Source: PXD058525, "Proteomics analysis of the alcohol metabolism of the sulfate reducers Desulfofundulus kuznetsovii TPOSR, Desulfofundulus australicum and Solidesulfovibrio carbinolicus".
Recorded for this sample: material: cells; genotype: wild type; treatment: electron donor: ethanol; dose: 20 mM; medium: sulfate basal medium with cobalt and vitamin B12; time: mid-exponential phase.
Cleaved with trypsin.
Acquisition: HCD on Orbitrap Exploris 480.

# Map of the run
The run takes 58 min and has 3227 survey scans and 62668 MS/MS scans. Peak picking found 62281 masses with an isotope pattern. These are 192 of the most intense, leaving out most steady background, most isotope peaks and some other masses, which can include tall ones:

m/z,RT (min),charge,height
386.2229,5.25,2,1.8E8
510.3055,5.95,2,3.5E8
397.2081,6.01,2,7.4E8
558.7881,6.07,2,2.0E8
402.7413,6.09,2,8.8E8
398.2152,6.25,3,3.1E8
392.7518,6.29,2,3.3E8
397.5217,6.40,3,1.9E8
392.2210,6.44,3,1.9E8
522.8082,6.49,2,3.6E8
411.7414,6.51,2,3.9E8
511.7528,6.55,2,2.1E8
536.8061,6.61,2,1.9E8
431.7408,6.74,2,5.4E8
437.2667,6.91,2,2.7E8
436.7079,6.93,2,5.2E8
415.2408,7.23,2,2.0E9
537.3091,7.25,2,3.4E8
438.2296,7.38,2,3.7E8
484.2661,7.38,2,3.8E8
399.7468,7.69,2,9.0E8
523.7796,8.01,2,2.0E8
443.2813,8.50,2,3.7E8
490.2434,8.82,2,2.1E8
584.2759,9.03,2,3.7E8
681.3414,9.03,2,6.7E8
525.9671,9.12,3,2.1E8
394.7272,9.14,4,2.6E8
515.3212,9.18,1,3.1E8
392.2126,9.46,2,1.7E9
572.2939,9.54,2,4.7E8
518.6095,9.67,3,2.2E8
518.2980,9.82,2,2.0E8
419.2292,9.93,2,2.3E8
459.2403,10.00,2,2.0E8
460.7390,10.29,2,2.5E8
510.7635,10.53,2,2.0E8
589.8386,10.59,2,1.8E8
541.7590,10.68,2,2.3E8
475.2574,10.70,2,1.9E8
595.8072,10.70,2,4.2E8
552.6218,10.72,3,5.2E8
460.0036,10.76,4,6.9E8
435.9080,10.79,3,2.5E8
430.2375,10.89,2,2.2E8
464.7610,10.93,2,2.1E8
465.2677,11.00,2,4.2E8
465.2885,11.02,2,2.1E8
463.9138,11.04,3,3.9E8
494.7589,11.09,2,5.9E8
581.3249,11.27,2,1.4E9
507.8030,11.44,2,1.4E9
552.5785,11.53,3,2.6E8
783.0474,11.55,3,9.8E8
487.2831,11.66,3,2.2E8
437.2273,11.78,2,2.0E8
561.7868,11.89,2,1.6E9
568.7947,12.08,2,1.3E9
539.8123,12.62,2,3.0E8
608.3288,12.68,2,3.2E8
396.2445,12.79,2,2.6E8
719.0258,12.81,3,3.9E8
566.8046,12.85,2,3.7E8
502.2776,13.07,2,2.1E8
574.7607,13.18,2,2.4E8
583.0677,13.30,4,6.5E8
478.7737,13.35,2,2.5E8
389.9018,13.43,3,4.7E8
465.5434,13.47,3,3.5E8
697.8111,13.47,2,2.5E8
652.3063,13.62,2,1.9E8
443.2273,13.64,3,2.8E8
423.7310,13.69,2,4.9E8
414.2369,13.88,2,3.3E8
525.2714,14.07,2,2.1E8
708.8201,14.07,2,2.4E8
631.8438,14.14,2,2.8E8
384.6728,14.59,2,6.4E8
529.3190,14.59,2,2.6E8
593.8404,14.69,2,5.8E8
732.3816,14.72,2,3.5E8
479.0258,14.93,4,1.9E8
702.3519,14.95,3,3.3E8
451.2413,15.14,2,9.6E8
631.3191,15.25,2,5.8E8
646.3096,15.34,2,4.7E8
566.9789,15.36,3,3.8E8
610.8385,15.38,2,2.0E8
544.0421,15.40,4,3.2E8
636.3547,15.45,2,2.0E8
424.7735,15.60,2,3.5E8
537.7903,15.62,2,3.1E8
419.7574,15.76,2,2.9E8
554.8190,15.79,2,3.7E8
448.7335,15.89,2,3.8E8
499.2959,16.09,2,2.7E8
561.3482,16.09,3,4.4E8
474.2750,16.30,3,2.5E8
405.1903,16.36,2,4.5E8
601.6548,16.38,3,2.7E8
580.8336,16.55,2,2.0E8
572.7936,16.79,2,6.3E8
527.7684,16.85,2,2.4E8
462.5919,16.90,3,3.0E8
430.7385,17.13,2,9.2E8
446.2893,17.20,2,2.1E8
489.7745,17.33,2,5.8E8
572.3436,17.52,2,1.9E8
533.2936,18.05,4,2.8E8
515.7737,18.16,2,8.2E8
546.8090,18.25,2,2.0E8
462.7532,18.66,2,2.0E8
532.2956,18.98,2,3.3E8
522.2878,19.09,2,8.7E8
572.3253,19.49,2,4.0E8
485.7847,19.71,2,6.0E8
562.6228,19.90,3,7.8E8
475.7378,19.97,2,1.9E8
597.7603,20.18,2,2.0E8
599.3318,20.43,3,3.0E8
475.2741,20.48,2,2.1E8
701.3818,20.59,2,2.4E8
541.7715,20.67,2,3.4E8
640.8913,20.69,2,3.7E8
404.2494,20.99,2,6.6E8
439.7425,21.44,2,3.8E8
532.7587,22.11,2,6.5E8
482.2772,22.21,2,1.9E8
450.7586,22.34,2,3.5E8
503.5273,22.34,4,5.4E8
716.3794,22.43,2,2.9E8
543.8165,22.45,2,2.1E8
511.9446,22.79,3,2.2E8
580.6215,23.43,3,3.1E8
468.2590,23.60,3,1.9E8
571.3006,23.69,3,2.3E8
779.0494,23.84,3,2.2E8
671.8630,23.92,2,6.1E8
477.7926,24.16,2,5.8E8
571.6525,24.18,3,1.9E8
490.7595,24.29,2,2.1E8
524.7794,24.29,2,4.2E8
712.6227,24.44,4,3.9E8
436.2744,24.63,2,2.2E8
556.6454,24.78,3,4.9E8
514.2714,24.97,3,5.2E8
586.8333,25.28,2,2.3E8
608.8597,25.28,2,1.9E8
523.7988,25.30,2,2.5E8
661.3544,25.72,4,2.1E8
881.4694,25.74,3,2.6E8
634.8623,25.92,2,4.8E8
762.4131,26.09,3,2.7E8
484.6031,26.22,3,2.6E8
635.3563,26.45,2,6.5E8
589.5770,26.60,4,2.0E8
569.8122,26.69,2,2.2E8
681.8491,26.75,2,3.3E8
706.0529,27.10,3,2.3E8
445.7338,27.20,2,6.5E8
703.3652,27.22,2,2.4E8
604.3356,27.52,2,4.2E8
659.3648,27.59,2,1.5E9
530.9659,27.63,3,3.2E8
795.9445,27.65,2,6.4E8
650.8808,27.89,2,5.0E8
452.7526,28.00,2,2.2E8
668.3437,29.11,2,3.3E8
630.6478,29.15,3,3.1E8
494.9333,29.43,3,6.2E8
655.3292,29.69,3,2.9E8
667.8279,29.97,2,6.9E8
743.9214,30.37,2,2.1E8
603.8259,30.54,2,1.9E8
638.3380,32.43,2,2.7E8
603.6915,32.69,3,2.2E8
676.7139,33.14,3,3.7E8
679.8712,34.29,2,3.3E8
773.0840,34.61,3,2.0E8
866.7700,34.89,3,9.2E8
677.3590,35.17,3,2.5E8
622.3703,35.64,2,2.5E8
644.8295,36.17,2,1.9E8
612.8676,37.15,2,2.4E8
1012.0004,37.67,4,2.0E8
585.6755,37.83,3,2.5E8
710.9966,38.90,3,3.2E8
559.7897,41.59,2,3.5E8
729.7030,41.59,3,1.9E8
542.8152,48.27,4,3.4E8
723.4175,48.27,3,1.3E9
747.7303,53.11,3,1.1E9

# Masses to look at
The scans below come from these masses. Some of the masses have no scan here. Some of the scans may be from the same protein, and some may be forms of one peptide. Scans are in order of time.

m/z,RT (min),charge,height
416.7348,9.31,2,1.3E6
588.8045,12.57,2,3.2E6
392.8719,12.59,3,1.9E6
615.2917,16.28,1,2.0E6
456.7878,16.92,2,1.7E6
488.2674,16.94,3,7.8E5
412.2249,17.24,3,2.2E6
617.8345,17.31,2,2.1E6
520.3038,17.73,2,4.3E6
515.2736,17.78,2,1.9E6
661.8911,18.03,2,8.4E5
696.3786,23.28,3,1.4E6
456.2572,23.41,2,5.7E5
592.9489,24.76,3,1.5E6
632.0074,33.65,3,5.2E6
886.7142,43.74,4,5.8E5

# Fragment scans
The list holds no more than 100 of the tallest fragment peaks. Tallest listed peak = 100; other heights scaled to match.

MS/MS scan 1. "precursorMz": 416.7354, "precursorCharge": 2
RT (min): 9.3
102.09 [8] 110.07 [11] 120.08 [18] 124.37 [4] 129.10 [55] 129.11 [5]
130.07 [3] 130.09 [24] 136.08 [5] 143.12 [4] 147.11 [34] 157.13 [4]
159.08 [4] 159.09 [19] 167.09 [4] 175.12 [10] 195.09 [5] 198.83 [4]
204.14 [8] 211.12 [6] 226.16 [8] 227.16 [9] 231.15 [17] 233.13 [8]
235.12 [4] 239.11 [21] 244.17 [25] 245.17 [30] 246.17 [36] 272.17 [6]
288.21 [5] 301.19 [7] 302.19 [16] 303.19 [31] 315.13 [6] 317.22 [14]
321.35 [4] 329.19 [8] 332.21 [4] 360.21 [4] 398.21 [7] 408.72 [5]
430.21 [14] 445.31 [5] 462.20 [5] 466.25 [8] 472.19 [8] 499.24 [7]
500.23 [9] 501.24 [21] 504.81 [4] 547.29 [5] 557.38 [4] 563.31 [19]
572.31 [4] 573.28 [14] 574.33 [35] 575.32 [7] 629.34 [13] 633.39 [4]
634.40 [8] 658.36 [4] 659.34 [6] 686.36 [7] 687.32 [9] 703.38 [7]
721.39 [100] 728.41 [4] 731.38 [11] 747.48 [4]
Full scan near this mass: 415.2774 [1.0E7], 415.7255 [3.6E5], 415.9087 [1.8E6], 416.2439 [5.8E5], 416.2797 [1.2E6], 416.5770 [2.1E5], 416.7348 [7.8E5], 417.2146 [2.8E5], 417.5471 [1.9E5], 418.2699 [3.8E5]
Candidate peptides: unknown
A peptide near this m/z would explain some peaks: RASDAWPHGPR [z=3] - y1+ 175.12, y2+ 272.17, y3+ 329.19, y4+ 466.25, b5+ 501.24, y5+ 563.31, b6+ 687.32

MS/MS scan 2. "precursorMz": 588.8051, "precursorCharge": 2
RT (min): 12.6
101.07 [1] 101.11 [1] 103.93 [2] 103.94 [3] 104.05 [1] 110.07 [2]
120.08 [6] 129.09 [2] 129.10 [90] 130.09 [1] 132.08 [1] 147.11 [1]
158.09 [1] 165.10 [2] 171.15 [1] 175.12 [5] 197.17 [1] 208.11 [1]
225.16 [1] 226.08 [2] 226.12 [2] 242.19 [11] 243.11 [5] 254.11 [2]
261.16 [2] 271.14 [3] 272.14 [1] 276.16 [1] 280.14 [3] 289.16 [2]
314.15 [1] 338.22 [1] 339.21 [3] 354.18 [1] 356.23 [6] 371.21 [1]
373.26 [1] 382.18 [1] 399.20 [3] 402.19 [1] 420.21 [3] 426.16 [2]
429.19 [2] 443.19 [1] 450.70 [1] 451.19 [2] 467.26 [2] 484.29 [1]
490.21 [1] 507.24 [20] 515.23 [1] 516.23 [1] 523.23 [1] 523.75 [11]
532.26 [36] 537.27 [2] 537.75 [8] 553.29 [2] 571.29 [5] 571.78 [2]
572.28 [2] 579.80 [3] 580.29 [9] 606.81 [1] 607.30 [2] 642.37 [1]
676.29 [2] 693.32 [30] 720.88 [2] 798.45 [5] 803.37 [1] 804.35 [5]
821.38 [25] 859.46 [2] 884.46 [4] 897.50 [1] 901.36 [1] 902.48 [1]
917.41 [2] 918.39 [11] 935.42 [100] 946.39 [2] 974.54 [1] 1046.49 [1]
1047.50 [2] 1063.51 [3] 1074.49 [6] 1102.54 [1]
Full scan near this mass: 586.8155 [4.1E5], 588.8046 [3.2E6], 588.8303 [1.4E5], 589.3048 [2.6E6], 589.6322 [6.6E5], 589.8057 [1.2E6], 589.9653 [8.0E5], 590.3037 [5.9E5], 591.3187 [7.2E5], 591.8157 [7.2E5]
Candidate peptides:
- IKNQWSMNR (confidence 0.99)
From: Phosphoesterase (C3Y92_06325, A0A4P6HJ52, Solidesulfovibrio carbinolicus)
Matched peaks:
mz,ion
175.12,y1+
289.16,y2+
420.21,y3+
507.24,y4+
693.32,y5+
821.38,y6+
935.42,y7+
1063.51,y8+
532.26,y8++
242.19,b2+
356.23,b3+
484.29,b4+
158.09,y1-NH3+
272.14,y2-NH3+
490.21,y4-NH3+
676.29,y5-NH3+
803.37,y6-H2O+
804.35,y6-NH3+
402.19,y6-H2O++
917.41,y7-H2O+
918.39,y7-NH3+
1046.49,y8-NH3+
523.75,y8-NH3++
225.16,b2-NH3+
338.22,b3-H2O+
339.21,b3-NH3+
467.26,b4-NH3+
579.80,parent-H2O++
580.29,parent-NH3++
243.11,NQ internal
429.19,NQW internal
101.07,imm(Q)
101.11,imm(K)
1047.50,y8-NH3+ 13C

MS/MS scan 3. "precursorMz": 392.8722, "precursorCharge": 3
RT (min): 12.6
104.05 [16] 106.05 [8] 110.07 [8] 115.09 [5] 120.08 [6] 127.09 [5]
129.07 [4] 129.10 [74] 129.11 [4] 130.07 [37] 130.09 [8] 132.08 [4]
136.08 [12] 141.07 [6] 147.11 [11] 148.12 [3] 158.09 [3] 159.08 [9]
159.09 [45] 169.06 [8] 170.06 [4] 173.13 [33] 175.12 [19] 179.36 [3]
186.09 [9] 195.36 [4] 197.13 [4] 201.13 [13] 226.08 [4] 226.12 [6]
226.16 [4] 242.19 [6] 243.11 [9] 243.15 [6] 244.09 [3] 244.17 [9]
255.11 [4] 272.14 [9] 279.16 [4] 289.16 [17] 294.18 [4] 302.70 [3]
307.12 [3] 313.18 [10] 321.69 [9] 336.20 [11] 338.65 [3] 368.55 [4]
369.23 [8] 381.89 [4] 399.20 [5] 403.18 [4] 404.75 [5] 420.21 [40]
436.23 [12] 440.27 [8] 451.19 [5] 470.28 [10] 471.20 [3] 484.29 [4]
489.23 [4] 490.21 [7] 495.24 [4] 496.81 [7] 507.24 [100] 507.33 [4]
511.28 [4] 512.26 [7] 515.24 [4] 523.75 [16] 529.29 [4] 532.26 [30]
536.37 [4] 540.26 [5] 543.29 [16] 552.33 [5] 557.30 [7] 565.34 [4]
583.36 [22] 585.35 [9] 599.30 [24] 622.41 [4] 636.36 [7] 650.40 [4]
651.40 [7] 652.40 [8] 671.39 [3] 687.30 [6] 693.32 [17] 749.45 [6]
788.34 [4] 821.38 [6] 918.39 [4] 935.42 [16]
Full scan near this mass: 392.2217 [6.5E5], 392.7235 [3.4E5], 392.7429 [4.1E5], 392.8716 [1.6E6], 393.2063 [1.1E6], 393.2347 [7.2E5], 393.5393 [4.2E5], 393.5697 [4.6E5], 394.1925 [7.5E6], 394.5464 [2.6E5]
The same neutral mass as scan 2, in a different charge state and at about the same time. Recurring here: scan 2's y1+, y2+, y3+, y4+, y5+, y6+, y7+ and y8++.
Candidate peptides:
- IKNQWSMNR (confidence 0.99)
From: Phosphoesterase (C3Y92_06325, A0A4P6HJ52, Solidesulfovibrio carbinolicus)
Matched peaks:
mz,ion
175.12,y1+
289.16,y2+
420.21,y3+
507.24,y4+
693.32,y5+
821.38,y6+
935.42,y7+
532.26,y8++
242.19,b2+
484.29,b4+
158.09,y1-NH3+
272.14,y2-NH3+
403.18,y3-NH3+
489.23,y4-H2O+
490.21,y4-NH3+
338.65,y5-NH3++
918.39,y7-NH3+
523.75,y8-NH3++
104.05,imm(M)
129.11,imm(R)
159.09,imm(W)

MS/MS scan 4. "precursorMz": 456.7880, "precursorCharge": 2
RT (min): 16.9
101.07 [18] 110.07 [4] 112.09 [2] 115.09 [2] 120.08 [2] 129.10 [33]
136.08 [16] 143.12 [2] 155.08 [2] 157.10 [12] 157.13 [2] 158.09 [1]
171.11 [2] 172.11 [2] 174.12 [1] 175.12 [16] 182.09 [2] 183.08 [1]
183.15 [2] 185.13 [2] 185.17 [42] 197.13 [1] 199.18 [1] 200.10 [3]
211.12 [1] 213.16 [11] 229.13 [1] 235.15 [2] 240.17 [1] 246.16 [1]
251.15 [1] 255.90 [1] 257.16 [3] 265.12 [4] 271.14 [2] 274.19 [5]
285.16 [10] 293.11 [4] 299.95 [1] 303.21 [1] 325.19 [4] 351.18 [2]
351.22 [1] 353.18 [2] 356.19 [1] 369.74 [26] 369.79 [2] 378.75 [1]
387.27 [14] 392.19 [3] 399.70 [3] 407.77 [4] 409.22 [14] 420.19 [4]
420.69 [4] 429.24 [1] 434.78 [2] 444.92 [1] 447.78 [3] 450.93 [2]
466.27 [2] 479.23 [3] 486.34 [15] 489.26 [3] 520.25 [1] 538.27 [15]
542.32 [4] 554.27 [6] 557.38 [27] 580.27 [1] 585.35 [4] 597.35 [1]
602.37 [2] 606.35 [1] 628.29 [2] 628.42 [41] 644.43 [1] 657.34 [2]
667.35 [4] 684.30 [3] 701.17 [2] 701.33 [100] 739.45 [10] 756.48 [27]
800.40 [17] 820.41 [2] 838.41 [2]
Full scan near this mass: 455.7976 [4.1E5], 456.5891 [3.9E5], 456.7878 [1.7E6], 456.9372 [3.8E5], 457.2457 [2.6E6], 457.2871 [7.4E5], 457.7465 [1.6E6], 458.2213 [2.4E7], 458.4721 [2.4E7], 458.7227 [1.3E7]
Candidate peptides:
- GVQAAVLVR (confidence 0.99)
From: Phosphoesterase (C3Y92_06325, A0A4P6HJ52, Solidesulfovibrio carbinolicus)
Matched peaks:
mz,ion
175.12,y1+
274.19,y2+
387.27,y3+
486.34,y4+
557.38,y5+
628.42,y6+
756.48,y7+
378.75,y7++
157.10,b2+
285.16,b3+
356.19,b4+
158.09,y1-NH3+
739.45,y7-NH3+
409.22,b5-H2O+
129.10,a2+
257.16,a3+
447.78,parent-H2O++
271.14,QAA internal
101.07,imm(Q)
112.09,imm(R-NH3)

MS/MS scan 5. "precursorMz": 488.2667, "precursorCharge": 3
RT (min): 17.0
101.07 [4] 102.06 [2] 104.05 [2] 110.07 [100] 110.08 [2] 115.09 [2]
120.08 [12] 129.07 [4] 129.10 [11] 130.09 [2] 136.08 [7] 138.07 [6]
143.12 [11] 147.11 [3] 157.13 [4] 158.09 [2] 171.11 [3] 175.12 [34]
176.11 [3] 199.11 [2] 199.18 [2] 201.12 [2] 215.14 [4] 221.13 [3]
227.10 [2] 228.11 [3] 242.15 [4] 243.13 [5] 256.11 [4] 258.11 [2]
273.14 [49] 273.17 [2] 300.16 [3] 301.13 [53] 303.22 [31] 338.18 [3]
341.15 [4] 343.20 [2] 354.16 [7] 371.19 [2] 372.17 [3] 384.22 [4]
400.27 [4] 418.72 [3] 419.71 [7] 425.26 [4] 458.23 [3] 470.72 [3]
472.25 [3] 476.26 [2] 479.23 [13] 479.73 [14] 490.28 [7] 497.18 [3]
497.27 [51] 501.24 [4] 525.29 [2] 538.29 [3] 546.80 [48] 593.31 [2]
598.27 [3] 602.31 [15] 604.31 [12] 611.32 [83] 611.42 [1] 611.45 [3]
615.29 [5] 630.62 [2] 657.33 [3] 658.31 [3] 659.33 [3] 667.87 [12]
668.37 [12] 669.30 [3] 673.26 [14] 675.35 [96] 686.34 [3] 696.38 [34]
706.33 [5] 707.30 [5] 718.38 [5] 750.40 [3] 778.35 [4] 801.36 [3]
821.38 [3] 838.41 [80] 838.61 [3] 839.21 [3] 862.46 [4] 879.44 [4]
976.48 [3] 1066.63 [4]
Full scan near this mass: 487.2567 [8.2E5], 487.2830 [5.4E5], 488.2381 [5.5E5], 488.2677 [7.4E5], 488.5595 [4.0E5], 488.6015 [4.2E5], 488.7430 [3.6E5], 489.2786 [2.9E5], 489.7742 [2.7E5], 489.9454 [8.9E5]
Candidate peptides: not identified

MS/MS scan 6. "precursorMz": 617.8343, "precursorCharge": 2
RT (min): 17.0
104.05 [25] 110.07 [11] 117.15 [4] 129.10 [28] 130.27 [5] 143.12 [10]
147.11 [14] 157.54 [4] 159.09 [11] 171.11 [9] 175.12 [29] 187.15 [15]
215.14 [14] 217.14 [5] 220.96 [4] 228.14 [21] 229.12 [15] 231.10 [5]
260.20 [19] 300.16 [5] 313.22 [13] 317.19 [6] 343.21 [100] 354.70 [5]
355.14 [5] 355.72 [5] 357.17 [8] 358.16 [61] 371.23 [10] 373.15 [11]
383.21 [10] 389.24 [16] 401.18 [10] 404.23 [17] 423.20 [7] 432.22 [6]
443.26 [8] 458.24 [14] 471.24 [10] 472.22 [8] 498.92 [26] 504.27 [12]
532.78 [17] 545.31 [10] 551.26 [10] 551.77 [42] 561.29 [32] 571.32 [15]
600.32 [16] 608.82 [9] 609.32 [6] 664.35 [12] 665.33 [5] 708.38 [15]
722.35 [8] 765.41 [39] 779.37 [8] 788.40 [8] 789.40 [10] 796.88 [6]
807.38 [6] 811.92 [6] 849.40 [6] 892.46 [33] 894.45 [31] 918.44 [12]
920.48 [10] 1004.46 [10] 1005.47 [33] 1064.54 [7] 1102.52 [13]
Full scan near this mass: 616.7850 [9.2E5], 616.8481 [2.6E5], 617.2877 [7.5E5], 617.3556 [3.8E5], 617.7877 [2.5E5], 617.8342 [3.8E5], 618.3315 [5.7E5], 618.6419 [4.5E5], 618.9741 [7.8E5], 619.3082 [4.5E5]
Candidate peptides:
- LGGLEGHLDPAR (confidence 0.99)
From: Phosphoesterase (C3Y92_06325, A0A4P6HJ52, Solidesulfovibrio carbinolicus)
Matched peaks:
mz,ion
175.12,y1+
343.21,y3+
458.24,y4+
571.32,y5+
708.38,y6+
354.70,y6++
765.41,y7+
383.21,y7++
894.45,y8+
504.27,y9++
532.78,y10++
561.29,y11++
171.11,b2+
228.14,b3+
664.35,b7+
892.46,b9+
143.12,a2+
608.82,parent-H2O++
609.32,parent-NH3++
229.12,LD internal
423.20,GHLD internal
110.07,imm(H)
Probably mixed in: MPSENELDAAR [z=2] - y3+ 317.19, y4+ 432.22, y5+ 545.31, y7+ 788.40

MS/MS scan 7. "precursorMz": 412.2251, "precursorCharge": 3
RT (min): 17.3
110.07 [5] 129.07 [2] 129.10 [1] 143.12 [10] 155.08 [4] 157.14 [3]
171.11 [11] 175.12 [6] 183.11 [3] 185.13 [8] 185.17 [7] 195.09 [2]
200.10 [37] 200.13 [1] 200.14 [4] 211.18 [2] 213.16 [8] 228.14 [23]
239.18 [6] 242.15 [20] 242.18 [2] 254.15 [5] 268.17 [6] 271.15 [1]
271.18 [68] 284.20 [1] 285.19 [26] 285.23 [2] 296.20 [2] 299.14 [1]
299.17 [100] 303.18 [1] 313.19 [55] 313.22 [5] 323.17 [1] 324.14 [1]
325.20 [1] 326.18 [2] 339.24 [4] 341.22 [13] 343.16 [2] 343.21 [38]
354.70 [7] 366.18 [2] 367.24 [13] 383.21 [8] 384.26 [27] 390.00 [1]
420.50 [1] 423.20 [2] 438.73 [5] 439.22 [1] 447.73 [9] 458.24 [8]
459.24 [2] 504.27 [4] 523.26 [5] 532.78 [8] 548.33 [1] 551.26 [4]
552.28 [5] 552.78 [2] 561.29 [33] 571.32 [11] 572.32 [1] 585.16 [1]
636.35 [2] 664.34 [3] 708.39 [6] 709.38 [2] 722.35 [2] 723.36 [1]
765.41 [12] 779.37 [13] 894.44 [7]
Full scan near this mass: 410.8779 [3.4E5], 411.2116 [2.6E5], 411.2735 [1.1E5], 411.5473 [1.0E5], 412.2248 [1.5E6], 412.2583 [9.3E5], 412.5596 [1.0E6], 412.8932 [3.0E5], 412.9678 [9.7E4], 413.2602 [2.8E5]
Same neutral mass as scan 6, at another charge and at about the same time. Recurring here: that scan's y6+, y6++, y7+, y7++, y8+, y9++, y10++ and y11++.
Candidate peptides:
- LGGLEGHLDPAR (confidence 0.99)
From: Phosphoesterase (C3Y92_06325, A0A4P6HJ52, Solidesulfovibrio carbinolicus)
Matched peaks:
mz,ion
175.12,y1+
343.21,y3+
458.24,y4+
571.32,y5+
708.39,y6+
354.70,y6++
765.41,y7+
383.21,y7++
894.44,y8+
447.73,y8++
504.27,y9++
532.78,y10++
561.29,y11++
171.11,b2+
228.14,b3+
341.22,b4+
664.34,b7+
325.20,y3-H2O+
326.18,y3-NH3+
438.73,y8-H2O++
143.12,a2+
200.14,a3+
313.22,a4+
636.35,a7+
366.18,HLD internal
423.20,GHLD internal
110.07,imm(H)

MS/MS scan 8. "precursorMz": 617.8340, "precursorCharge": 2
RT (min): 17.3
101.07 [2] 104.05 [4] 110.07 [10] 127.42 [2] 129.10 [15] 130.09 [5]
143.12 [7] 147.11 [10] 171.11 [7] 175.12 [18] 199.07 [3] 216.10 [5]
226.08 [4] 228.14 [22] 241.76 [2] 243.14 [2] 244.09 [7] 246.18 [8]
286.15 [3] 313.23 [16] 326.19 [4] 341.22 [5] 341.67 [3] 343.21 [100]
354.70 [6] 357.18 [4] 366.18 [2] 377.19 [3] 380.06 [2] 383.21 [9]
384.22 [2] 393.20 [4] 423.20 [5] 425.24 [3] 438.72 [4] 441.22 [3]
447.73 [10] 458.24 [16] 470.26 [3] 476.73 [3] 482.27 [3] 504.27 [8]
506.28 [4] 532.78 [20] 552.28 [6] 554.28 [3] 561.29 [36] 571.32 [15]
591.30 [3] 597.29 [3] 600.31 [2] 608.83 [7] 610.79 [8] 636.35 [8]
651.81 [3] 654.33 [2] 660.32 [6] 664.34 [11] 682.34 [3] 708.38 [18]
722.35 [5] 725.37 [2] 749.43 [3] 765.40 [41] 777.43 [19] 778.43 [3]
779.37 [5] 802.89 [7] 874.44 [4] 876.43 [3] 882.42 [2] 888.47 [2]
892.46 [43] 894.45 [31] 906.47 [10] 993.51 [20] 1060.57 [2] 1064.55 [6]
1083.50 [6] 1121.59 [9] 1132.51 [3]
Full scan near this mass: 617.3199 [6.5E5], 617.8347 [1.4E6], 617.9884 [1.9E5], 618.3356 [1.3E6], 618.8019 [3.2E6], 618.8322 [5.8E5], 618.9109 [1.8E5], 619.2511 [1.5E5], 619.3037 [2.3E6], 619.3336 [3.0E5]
Same neutral mass as scan 7, in a different charge state and at about the same time. The peaks in common include scan 7's y6++, y7+, y7++, y8+, y8++, y9++, y10++ and y11++.
Candidate peptides:
- LGGLEGHLDPAR (confidence 0.99)
From: Phosphoesterase (C3Y92_06325, A0A4P6HJ52, Solidesulfovibrio carbinolicus)
Matched peaks:
mz,ion
175.12,y1+
343.21,y3+
458.24,y4+
571.32,y5+
708.38,y6+
354.70,y6++
765.40,y7+
383.21,y7++
894.45,y8+
447.73,y8++
504.27,y9++
1064.55,y10+
532.78,y10++
1121.59,y11+
561.29,y11++
171.11,b2+
228.14,b3+
341.22,b4+
470.26,b5+
664.34,b7+
777.43,b8+
892.46,b9+
326.19,y3-NH3+
441.22,y4-NH3+
876.43,y8-H2O+
438.72,y8-H2O++
874.44,b9-H2O+
143.12,a2+
313.23,a4+
636.35,a7+
749.43,a8+
608.83,parent-H2O++
243.14,LE internal
357.18,GGLE internal
366.18,HLD internal
423.20,GHLD internal
110.07,imm(H)

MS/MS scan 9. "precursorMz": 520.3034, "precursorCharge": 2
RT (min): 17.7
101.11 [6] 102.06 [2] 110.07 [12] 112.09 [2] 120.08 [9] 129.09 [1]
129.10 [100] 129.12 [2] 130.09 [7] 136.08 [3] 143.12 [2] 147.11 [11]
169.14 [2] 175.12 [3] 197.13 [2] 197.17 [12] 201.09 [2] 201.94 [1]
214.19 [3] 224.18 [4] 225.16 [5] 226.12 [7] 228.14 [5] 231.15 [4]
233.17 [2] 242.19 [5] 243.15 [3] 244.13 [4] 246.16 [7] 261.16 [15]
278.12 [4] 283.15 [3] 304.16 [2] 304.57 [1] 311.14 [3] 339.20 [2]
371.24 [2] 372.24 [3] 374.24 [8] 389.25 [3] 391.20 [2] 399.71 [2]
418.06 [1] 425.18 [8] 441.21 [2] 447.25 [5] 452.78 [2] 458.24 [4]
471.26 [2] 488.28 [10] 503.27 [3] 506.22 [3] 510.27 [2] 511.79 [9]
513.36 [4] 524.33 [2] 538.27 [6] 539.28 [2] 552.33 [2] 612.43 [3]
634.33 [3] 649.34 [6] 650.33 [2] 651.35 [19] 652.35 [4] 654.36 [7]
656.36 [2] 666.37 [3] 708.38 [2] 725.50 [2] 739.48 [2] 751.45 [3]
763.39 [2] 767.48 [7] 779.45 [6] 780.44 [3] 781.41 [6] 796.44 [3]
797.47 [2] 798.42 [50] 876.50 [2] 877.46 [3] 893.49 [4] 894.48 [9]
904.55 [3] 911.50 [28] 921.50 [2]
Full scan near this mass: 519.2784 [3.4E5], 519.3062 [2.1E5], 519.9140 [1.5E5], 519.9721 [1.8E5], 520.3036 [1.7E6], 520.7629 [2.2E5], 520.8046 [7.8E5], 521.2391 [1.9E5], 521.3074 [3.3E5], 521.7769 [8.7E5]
Candidate peptides:
- KLFYNLNK (confidence 0.99)
From: RNA polymerase sigma factor (C3Y92_10115, A0A4P6HK86, Solidesulfovibrio carbinolicus)
Matched peaks:
mz,ion
147.11,y1+
261.16,y2+
374.24,y3+
488.28,y4+
651.35,y5+
798.42,y6+
399.71,y6++
911.50,y7+
242.19,b2+
389.25,b3+
552.33,b4+
666.37,b5+
779.45,b6+
893.49,b7+
447.25,b7++
129.10,y1-H2O+
130.09,y1-NH3+
243.15,y2-H2O+
244.13,y2-NH3+
471.26,y4-NH3+
634.33,y5-NH3+
391.20,y6-NH3++
894.48,y7-NH3+
224.18,b2-H2O+
225.16,b2-NH3+
371.24,b3-H2O+
649.34,b5-NH3+
101.11,a1+
214.19,a2+
524.33,a4+
751.45,a6+
511.79,parent-NH3++
228.14,NL internal
278.12,YN internal
283.15,FY-CO internal
311.14,FY internal
425.18,FYN internal
538.27,LFYN internal
120.08,imm(F)
136.08,imm(Y)

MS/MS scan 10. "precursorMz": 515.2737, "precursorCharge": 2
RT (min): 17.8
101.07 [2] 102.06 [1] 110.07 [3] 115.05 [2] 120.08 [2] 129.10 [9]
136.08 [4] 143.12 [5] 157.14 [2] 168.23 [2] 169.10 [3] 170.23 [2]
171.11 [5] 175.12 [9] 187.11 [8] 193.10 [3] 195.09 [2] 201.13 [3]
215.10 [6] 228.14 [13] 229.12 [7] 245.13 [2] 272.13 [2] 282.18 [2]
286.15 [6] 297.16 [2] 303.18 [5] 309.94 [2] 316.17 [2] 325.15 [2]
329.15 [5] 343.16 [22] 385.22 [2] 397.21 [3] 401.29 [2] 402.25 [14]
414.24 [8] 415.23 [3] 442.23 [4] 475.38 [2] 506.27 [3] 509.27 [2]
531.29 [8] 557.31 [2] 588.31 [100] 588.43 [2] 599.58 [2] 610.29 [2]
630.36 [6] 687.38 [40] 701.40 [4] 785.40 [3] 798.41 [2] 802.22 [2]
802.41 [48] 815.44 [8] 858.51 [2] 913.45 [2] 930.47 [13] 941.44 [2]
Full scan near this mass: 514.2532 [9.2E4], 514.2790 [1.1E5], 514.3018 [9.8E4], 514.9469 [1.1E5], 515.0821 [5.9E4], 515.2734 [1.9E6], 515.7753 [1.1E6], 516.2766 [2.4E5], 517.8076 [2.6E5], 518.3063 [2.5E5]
Candidate peptides:
- GGLDVGEVGAR (confidence 0.99)
From: Phosphoesterase (C3Y92_06325, A0A4P6HJ52, Solidesulfovibrio carbinolicus)
Matched peaks:
mz,ion
175.12,y1+
303.18,y3+
402.25,y4+
531.29,y5+
588.31,y6+
687.38,y7+
802.41,y8+
115.05,b2+
228.14,b3+
343.16,b4+
442.23,b5+
385.22,y4-NH3+
286.15,y6-NH3++
325.15,b4-H2O+
610.29,b7-H2O+
414.24,a5+
506.27,parent-H2O++
143.12,GL-CO internal
171.11,GL internal
187.11,DV-CO internal
201.13,LD-CO internal
215.10,DV internal
229.12,LD internal
272.13,DVG internal
102.06,imm(E)

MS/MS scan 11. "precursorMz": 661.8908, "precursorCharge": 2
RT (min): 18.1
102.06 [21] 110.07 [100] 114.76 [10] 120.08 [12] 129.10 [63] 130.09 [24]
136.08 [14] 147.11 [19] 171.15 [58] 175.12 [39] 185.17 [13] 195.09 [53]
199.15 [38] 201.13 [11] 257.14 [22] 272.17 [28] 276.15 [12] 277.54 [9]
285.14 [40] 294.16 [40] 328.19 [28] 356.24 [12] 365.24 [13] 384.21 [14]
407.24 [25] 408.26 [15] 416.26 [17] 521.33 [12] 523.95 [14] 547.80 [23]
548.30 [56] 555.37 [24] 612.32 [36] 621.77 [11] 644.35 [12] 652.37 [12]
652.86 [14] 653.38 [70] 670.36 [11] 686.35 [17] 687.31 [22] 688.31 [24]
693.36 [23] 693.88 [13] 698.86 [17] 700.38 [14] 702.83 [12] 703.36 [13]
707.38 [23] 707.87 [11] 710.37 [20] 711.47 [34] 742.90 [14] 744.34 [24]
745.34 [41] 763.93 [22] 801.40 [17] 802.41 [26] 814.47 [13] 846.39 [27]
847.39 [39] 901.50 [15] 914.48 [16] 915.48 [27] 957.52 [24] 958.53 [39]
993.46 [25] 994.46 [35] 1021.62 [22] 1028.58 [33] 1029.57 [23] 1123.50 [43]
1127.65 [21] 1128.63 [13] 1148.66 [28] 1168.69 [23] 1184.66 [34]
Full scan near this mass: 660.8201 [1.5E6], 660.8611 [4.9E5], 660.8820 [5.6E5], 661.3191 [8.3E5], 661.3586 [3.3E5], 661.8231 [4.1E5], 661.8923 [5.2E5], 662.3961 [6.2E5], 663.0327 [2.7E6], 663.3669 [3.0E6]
Candidate peptides:
- HFVIDRPVIAR (confidence 0.55)
From: DUF1956 domain-containing protein (C3Y92_04850, A0A4P6HJ51, Solidesulfovibrio carbinolicus), if the peptide is right
Matched peaks:
mz,ion
175.12,y1+
555.37,y5+
711.47,y6+
356.24,y6++
285.14,b2+
384.21,b3+
612.32,b5+
1148.66,b10+
1021.62,y9-NH3+
1168.69,y10-NH3+
257.14,a2+
653.38,parent-NH3++
328.19,VID internal
110.07,imm(H)
120.08,imm(F)

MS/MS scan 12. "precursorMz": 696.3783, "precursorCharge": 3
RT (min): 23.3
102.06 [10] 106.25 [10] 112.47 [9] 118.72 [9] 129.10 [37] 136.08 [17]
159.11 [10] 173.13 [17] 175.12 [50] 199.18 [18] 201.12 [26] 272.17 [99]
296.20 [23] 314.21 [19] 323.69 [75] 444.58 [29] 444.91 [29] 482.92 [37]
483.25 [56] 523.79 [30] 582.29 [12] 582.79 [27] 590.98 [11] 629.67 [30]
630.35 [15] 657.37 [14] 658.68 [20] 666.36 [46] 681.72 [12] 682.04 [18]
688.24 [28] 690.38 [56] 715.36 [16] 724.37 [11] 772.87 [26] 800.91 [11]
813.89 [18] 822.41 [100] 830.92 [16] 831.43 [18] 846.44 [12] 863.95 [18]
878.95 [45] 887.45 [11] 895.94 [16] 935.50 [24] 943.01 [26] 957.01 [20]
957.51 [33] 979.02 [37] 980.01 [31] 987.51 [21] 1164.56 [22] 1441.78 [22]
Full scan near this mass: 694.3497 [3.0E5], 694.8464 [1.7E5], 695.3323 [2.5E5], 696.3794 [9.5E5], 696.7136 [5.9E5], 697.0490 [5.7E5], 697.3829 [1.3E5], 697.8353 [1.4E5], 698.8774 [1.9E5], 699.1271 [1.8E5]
Candidate peptides:
- ISLLVDDRETAIDRESVR (confidence 0.99)
From: Pyridoxamine 5'-phosphate oxidase N-terminal domain-containing protein (C3Y92_09295, A0A4P6HL57, Solidesulfovibrio carbinolicus)
Matched peaks:
mz,ion
175.12,y1+
323.69,y5++
523.79,y9++
666.36,y11++
830.92,y14++
629.67,y16+++
658.68,y17+++
201.12,b2+
314.21,b3+
863.95,b15++
957.01,b17++
715.36,y12-NH3++
772.87,y13-NH3++
822.41,y14-NH3++
878.95,y15-NH3++
935.50,y16-NH3++
979.02,y17-NH3++
296.20,b3-H2O+
173.13,a2+
690.38,parent-H2O+++
102.06,imm(E)
831.43,y14++ 13C
957.51,b17++ 13C

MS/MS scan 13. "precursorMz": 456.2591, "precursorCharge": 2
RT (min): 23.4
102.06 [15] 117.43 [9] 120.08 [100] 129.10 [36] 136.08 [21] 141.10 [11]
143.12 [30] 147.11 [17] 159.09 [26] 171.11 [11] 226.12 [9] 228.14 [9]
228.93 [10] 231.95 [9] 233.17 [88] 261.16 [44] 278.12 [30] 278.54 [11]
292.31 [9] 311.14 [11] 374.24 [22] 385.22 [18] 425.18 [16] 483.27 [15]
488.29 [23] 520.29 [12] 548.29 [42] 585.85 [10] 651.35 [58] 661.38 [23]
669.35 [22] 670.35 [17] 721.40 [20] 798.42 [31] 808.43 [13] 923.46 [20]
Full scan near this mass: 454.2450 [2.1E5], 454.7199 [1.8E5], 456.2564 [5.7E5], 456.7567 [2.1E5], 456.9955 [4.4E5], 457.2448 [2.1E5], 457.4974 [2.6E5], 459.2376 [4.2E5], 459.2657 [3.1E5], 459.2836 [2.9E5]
Relative to scan 9, this peptide measures about 128.09 Da lighter. Recurring here: that scan's y1+, y2+, y3+, y4+ and y6+. Moved by the same mass: that scan's b6+ to 651.35 (b5+ here).
Candidate peptides:
- LFYNLNK (confidence 0.90)
From: RNA polymerase sigma factor (C3Y92_10115, A0A4P6HK86, Solidesulfovibrio carbinolicus)
Matched peaks:
mz,ion
147.11,y1+
261.16,y2+
374.24,y3+
488.29,y4+
798.42,y6+
651.35,b5+
129.10,y1-H2O+
233.17,a2+
228.14,NL internal
278.12,YN internal
311.14,FY internal
425.18,FYN internal
120.08,imm(F)
136.08,imm(Y)
Probably mixed in: IRDYLAGLDSPEKGYK [z=4] - b3+ 385.22, b4+ 548.29, y6+ 721.40, y8+ 923.46

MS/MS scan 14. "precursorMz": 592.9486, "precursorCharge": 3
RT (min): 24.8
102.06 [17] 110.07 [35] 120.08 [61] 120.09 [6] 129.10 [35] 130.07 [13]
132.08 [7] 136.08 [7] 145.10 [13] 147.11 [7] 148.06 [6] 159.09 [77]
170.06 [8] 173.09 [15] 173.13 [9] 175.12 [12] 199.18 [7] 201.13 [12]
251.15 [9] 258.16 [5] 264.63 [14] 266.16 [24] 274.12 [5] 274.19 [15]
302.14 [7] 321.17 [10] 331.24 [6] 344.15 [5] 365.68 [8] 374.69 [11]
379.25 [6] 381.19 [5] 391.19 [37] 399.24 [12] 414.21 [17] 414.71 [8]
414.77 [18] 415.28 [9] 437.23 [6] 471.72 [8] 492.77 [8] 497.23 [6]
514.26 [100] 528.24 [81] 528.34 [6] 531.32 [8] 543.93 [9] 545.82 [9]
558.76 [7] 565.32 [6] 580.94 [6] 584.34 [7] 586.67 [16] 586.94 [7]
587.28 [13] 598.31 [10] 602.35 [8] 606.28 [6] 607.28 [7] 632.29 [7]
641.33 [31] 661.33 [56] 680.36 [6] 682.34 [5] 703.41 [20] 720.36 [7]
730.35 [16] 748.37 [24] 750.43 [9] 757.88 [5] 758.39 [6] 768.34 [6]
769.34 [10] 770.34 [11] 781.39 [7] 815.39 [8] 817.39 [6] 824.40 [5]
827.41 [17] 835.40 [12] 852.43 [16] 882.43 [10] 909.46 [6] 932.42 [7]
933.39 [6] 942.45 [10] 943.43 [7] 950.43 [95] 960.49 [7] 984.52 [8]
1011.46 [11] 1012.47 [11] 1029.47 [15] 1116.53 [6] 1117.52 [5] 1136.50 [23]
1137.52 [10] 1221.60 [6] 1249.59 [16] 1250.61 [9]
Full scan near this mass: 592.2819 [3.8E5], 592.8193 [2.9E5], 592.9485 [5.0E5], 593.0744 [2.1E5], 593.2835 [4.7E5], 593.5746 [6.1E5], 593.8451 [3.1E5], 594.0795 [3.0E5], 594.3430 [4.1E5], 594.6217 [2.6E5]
Candidate peptides:
- RIEDFSSDWIHKDE (confidence 0.99)
From: RNA polymerase sigma factor (C3Y92_10115, A0A4P6HK86, Solidesulfovibrio carbinolicus)
Matched peaks:
mz,ion
148.06,y1+
391.19,y3+
528.24,y4+
264.63,y4++
641.33,y5+
321.17,y5++
827.41,y6+
414.21,y6++
942.45,y7+
471.72,y7++
1029.47,y8+
558.76,y9++
632.29,y10++
399.24,b3+
514.26,b4+
661.33,b5+
748.37,b6+
374.69,b6++
835.40,b7+
950.43,b8+
1136.50,b9+
1249.59,b10+
757.88,b12++
815.39,b13++
1011.46,y8-H2O+
497.23,b4-NH3+
730.35,b6-H2O+
365.68,b6-H2O++
817.39,b7-H2O+
932.42,b8-H2O+
933.39,b8-NH3+
1221.60,a10+
586.94,parent-H2O+++
587.28,parent-NH3+++
251.15,IH internal
266.16,HK internal
379.25,IHK internal
381.19,HKD internal
437.23,WIH internal
102.06,imm(E)
110.07,imm(H)
120.08,imm(F)
159.09,imm(W)

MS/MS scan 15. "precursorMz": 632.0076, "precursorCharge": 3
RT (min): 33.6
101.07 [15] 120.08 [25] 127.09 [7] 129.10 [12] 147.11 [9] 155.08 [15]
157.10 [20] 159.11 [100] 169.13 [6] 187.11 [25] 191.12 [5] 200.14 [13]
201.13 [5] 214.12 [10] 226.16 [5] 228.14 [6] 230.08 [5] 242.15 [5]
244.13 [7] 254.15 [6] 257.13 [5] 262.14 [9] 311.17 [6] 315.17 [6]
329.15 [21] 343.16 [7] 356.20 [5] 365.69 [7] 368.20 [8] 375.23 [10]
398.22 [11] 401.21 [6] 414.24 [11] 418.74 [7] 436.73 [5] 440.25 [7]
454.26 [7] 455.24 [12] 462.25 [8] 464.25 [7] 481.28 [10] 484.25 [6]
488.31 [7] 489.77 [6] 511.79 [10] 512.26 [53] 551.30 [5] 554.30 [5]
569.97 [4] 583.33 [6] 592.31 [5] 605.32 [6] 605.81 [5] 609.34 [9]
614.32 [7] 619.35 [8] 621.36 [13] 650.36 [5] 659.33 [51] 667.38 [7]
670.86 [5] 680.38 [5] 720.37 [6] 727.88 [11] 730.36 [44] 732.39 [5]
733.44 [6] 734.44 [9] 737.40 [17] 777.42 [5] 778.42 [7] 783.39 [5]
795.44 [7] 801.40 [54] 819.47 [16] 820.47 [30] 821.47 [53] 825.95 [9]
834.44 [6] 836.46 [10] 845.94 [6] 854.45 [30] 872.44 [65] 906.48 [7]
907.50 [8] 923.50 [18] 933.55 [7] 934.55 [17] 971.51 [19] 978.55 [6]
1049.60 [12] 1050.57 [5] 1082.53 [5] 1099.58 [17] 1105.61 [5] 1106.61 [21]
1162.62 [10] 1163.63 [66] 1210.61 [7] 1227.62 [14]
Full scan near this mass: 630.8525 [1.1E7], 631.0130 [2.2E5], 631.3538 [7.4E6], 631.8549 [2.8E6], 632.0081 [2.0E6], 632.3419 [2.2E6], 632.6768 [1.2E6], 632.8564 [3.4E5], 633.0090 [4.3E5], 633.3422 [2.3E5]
Candidate peptides:
- SVGPVNIQQVAAAFGGGGHK (confidence 0.99)
From: Phosphoesterase (C3Y92_06325, A0A4P6HJ52, Solidesulfovibrio carbinolicus)
Matched peaks:
mz,ion
147.11,y1+
455.24,y5+
512.26,y6+
659.33,y7+
730.36,y8+
365.69,y8++
801.40,y9+
401.21,y9++
872.44,y10+
436.73,y10++
971.51,y11+
1099.58,y12+
1227.62,y13+
614.32,y13++
670.86,y14++
727.88,y15++
777.42,y16++
825.95,y17++
854.45,y18++
569.97,y18+++
187.11,b2+
244.13,b3+
440.25,b5+
554.30,b6+
667.38,b7+
795.44,b8+
923.50,b9+
129.10,y1-H2O+
1210.61,y13-NH3+
605.81,y13-NH3++
845.94,y18-NH3++
650.36,b7-NH3+
778.42,b8-NH3+
906.48,b9-NH3+
159.11,a2+
127.09,GP-CO internal
155.08,GP internal
200.14,NI-CO internal
228.14,NI internal
242.15,IQ internal
254.15,VGP internal
257.13,QQ internal
311.17,PVN internal
356.20,NIQ internal
368.20,GPVN internal
484.25,NIQQ internal
680.38,PVNIQQ internal
101.07,imm(Q)
120.08,imm(F)
Probably mixed in: VGGDISIMLLDK [z=2] - b2+ 157.10, b3+ 214.12, y2+ 262.14, b4+ 329.15, y3+ 375.23, y4+ 488.31, y5+ 619.35, y7+ 819.47

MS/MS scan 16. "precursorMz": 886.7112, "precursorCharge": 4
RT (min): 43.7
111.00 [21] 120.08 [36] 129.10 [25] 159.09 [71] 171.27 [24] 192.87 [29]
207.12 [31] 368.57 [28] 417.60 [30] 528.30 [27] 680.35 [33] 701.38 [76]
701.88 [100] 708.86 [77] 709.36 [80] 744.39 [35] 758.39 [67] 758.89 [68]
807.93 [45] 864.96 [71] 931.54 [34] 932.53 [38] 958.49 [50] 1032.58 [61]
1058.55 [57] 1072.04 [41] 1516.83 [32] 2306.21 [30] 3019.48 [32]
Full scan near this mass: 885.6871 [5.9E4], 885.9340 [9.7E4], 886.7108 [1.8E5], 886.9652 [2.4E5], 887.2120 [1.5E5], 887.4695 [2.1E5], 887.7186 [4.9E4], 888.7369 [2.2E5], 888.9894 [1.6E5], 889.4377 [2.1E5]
Candidate peptides:
- TAVIDHHLGNPGFGVVNWIDPGSGATGEMVALLAK (confidence 0.90)
From: Phosphoesterase (C3Y92_06325, A0A4P6HJ52, Solidesulfovibrio carbinolicus)
Matched peaks:
mz,ion
931.54,y9+
1032.58,y10+
701.38,y15++
758.89,y16++
1058.55,b10+
680.35,b13++
708.86,b14++
758.39,b15++
807.93,b16++
864.96,b17++
1072.04,b20++
129.10,y1-H2O+
120.08,imm(F)
159.09,imm(W)
701.88,y15++ 13C
709.36,b14++ 13C
932.53,y9+ 13C

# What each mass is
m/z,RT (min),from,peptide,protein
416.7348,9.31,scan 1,not assigned,-
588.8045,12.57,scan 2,IKNQWSMNR,Phosphoesterase (A0A4P6HJ52)
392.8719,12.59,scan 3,IKNQWSMNR,Phosphoesterase (A0A4P6HJ52)
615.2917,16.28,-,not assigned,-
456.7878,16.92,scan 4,GVQAAVLVR,Phosphoesterase (A0A4P6HJ52)
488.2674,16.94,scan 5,not assigned,-
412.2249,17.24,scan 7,LGGLEGHLDPAR,Phosphoesterase (A0A4P6HJ52)
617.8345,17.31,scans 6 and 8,LGGLEGHLDPAR,Phosphoesterase (A0A4P6HJ52)
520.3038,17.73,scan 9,KLFYNLNK,RNA polymerase sigma factor (A0A4P6HK86)
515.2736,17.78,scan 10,GGLDVGEVGAR,Phosphoesterase (A0A4P6HJ52)
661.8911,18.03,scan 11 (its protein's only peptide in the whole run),HFVIDRPVIAR (uncertain),"DUF1956 domain-containing protein (A0A4P6HJ51), if the peptide is right (rests on one peptide)"
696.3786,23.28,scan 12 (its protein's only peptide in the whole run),ISLLVDDRETAIDRESVR,Pyridoxamine 5'-phosphate oxidase N-terminal domain-containing protein (A0A4P6HL57) (rests on one peptide)
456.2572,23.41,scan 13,LFYNLNK,RNA polymerase sigma factor (A0A4P6HK86)
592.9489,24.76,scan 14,RIEDFSSDWIHKDE,RNA polymerase sigma factor (A0A4P6HK86)
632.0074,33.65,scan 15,SVGPVNIQQVAAAFGGGGHK,Phosphoesterase (A0A4P6HJ52)
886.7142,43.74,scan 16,TAVIDHHLGNPGFGVVNWIDPGSGATGEMVALLAK,Phosphoesterase (A0A4P6HJ52)

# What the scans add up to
- Scans 2, 3, 4, 6, 7, 8, 10, 15 and 16: 6 peptides of Phosphoesterase (C3Y92_06325, A0A4P6HJ52, Solidesulfovibrio carbinolicus). These scans cover residues 92-138, 182-201, 252-260 and 273-292 of its 323 residues.
- Scans 9, 13 and 14: 3 peptides of RNA polymerase sigma factor (C3Y92_10115, A0A4P6HK86, Solidesulfovibrio carbinolicus). These scans cover residues 187-194 and 335-348 of its 348 residues.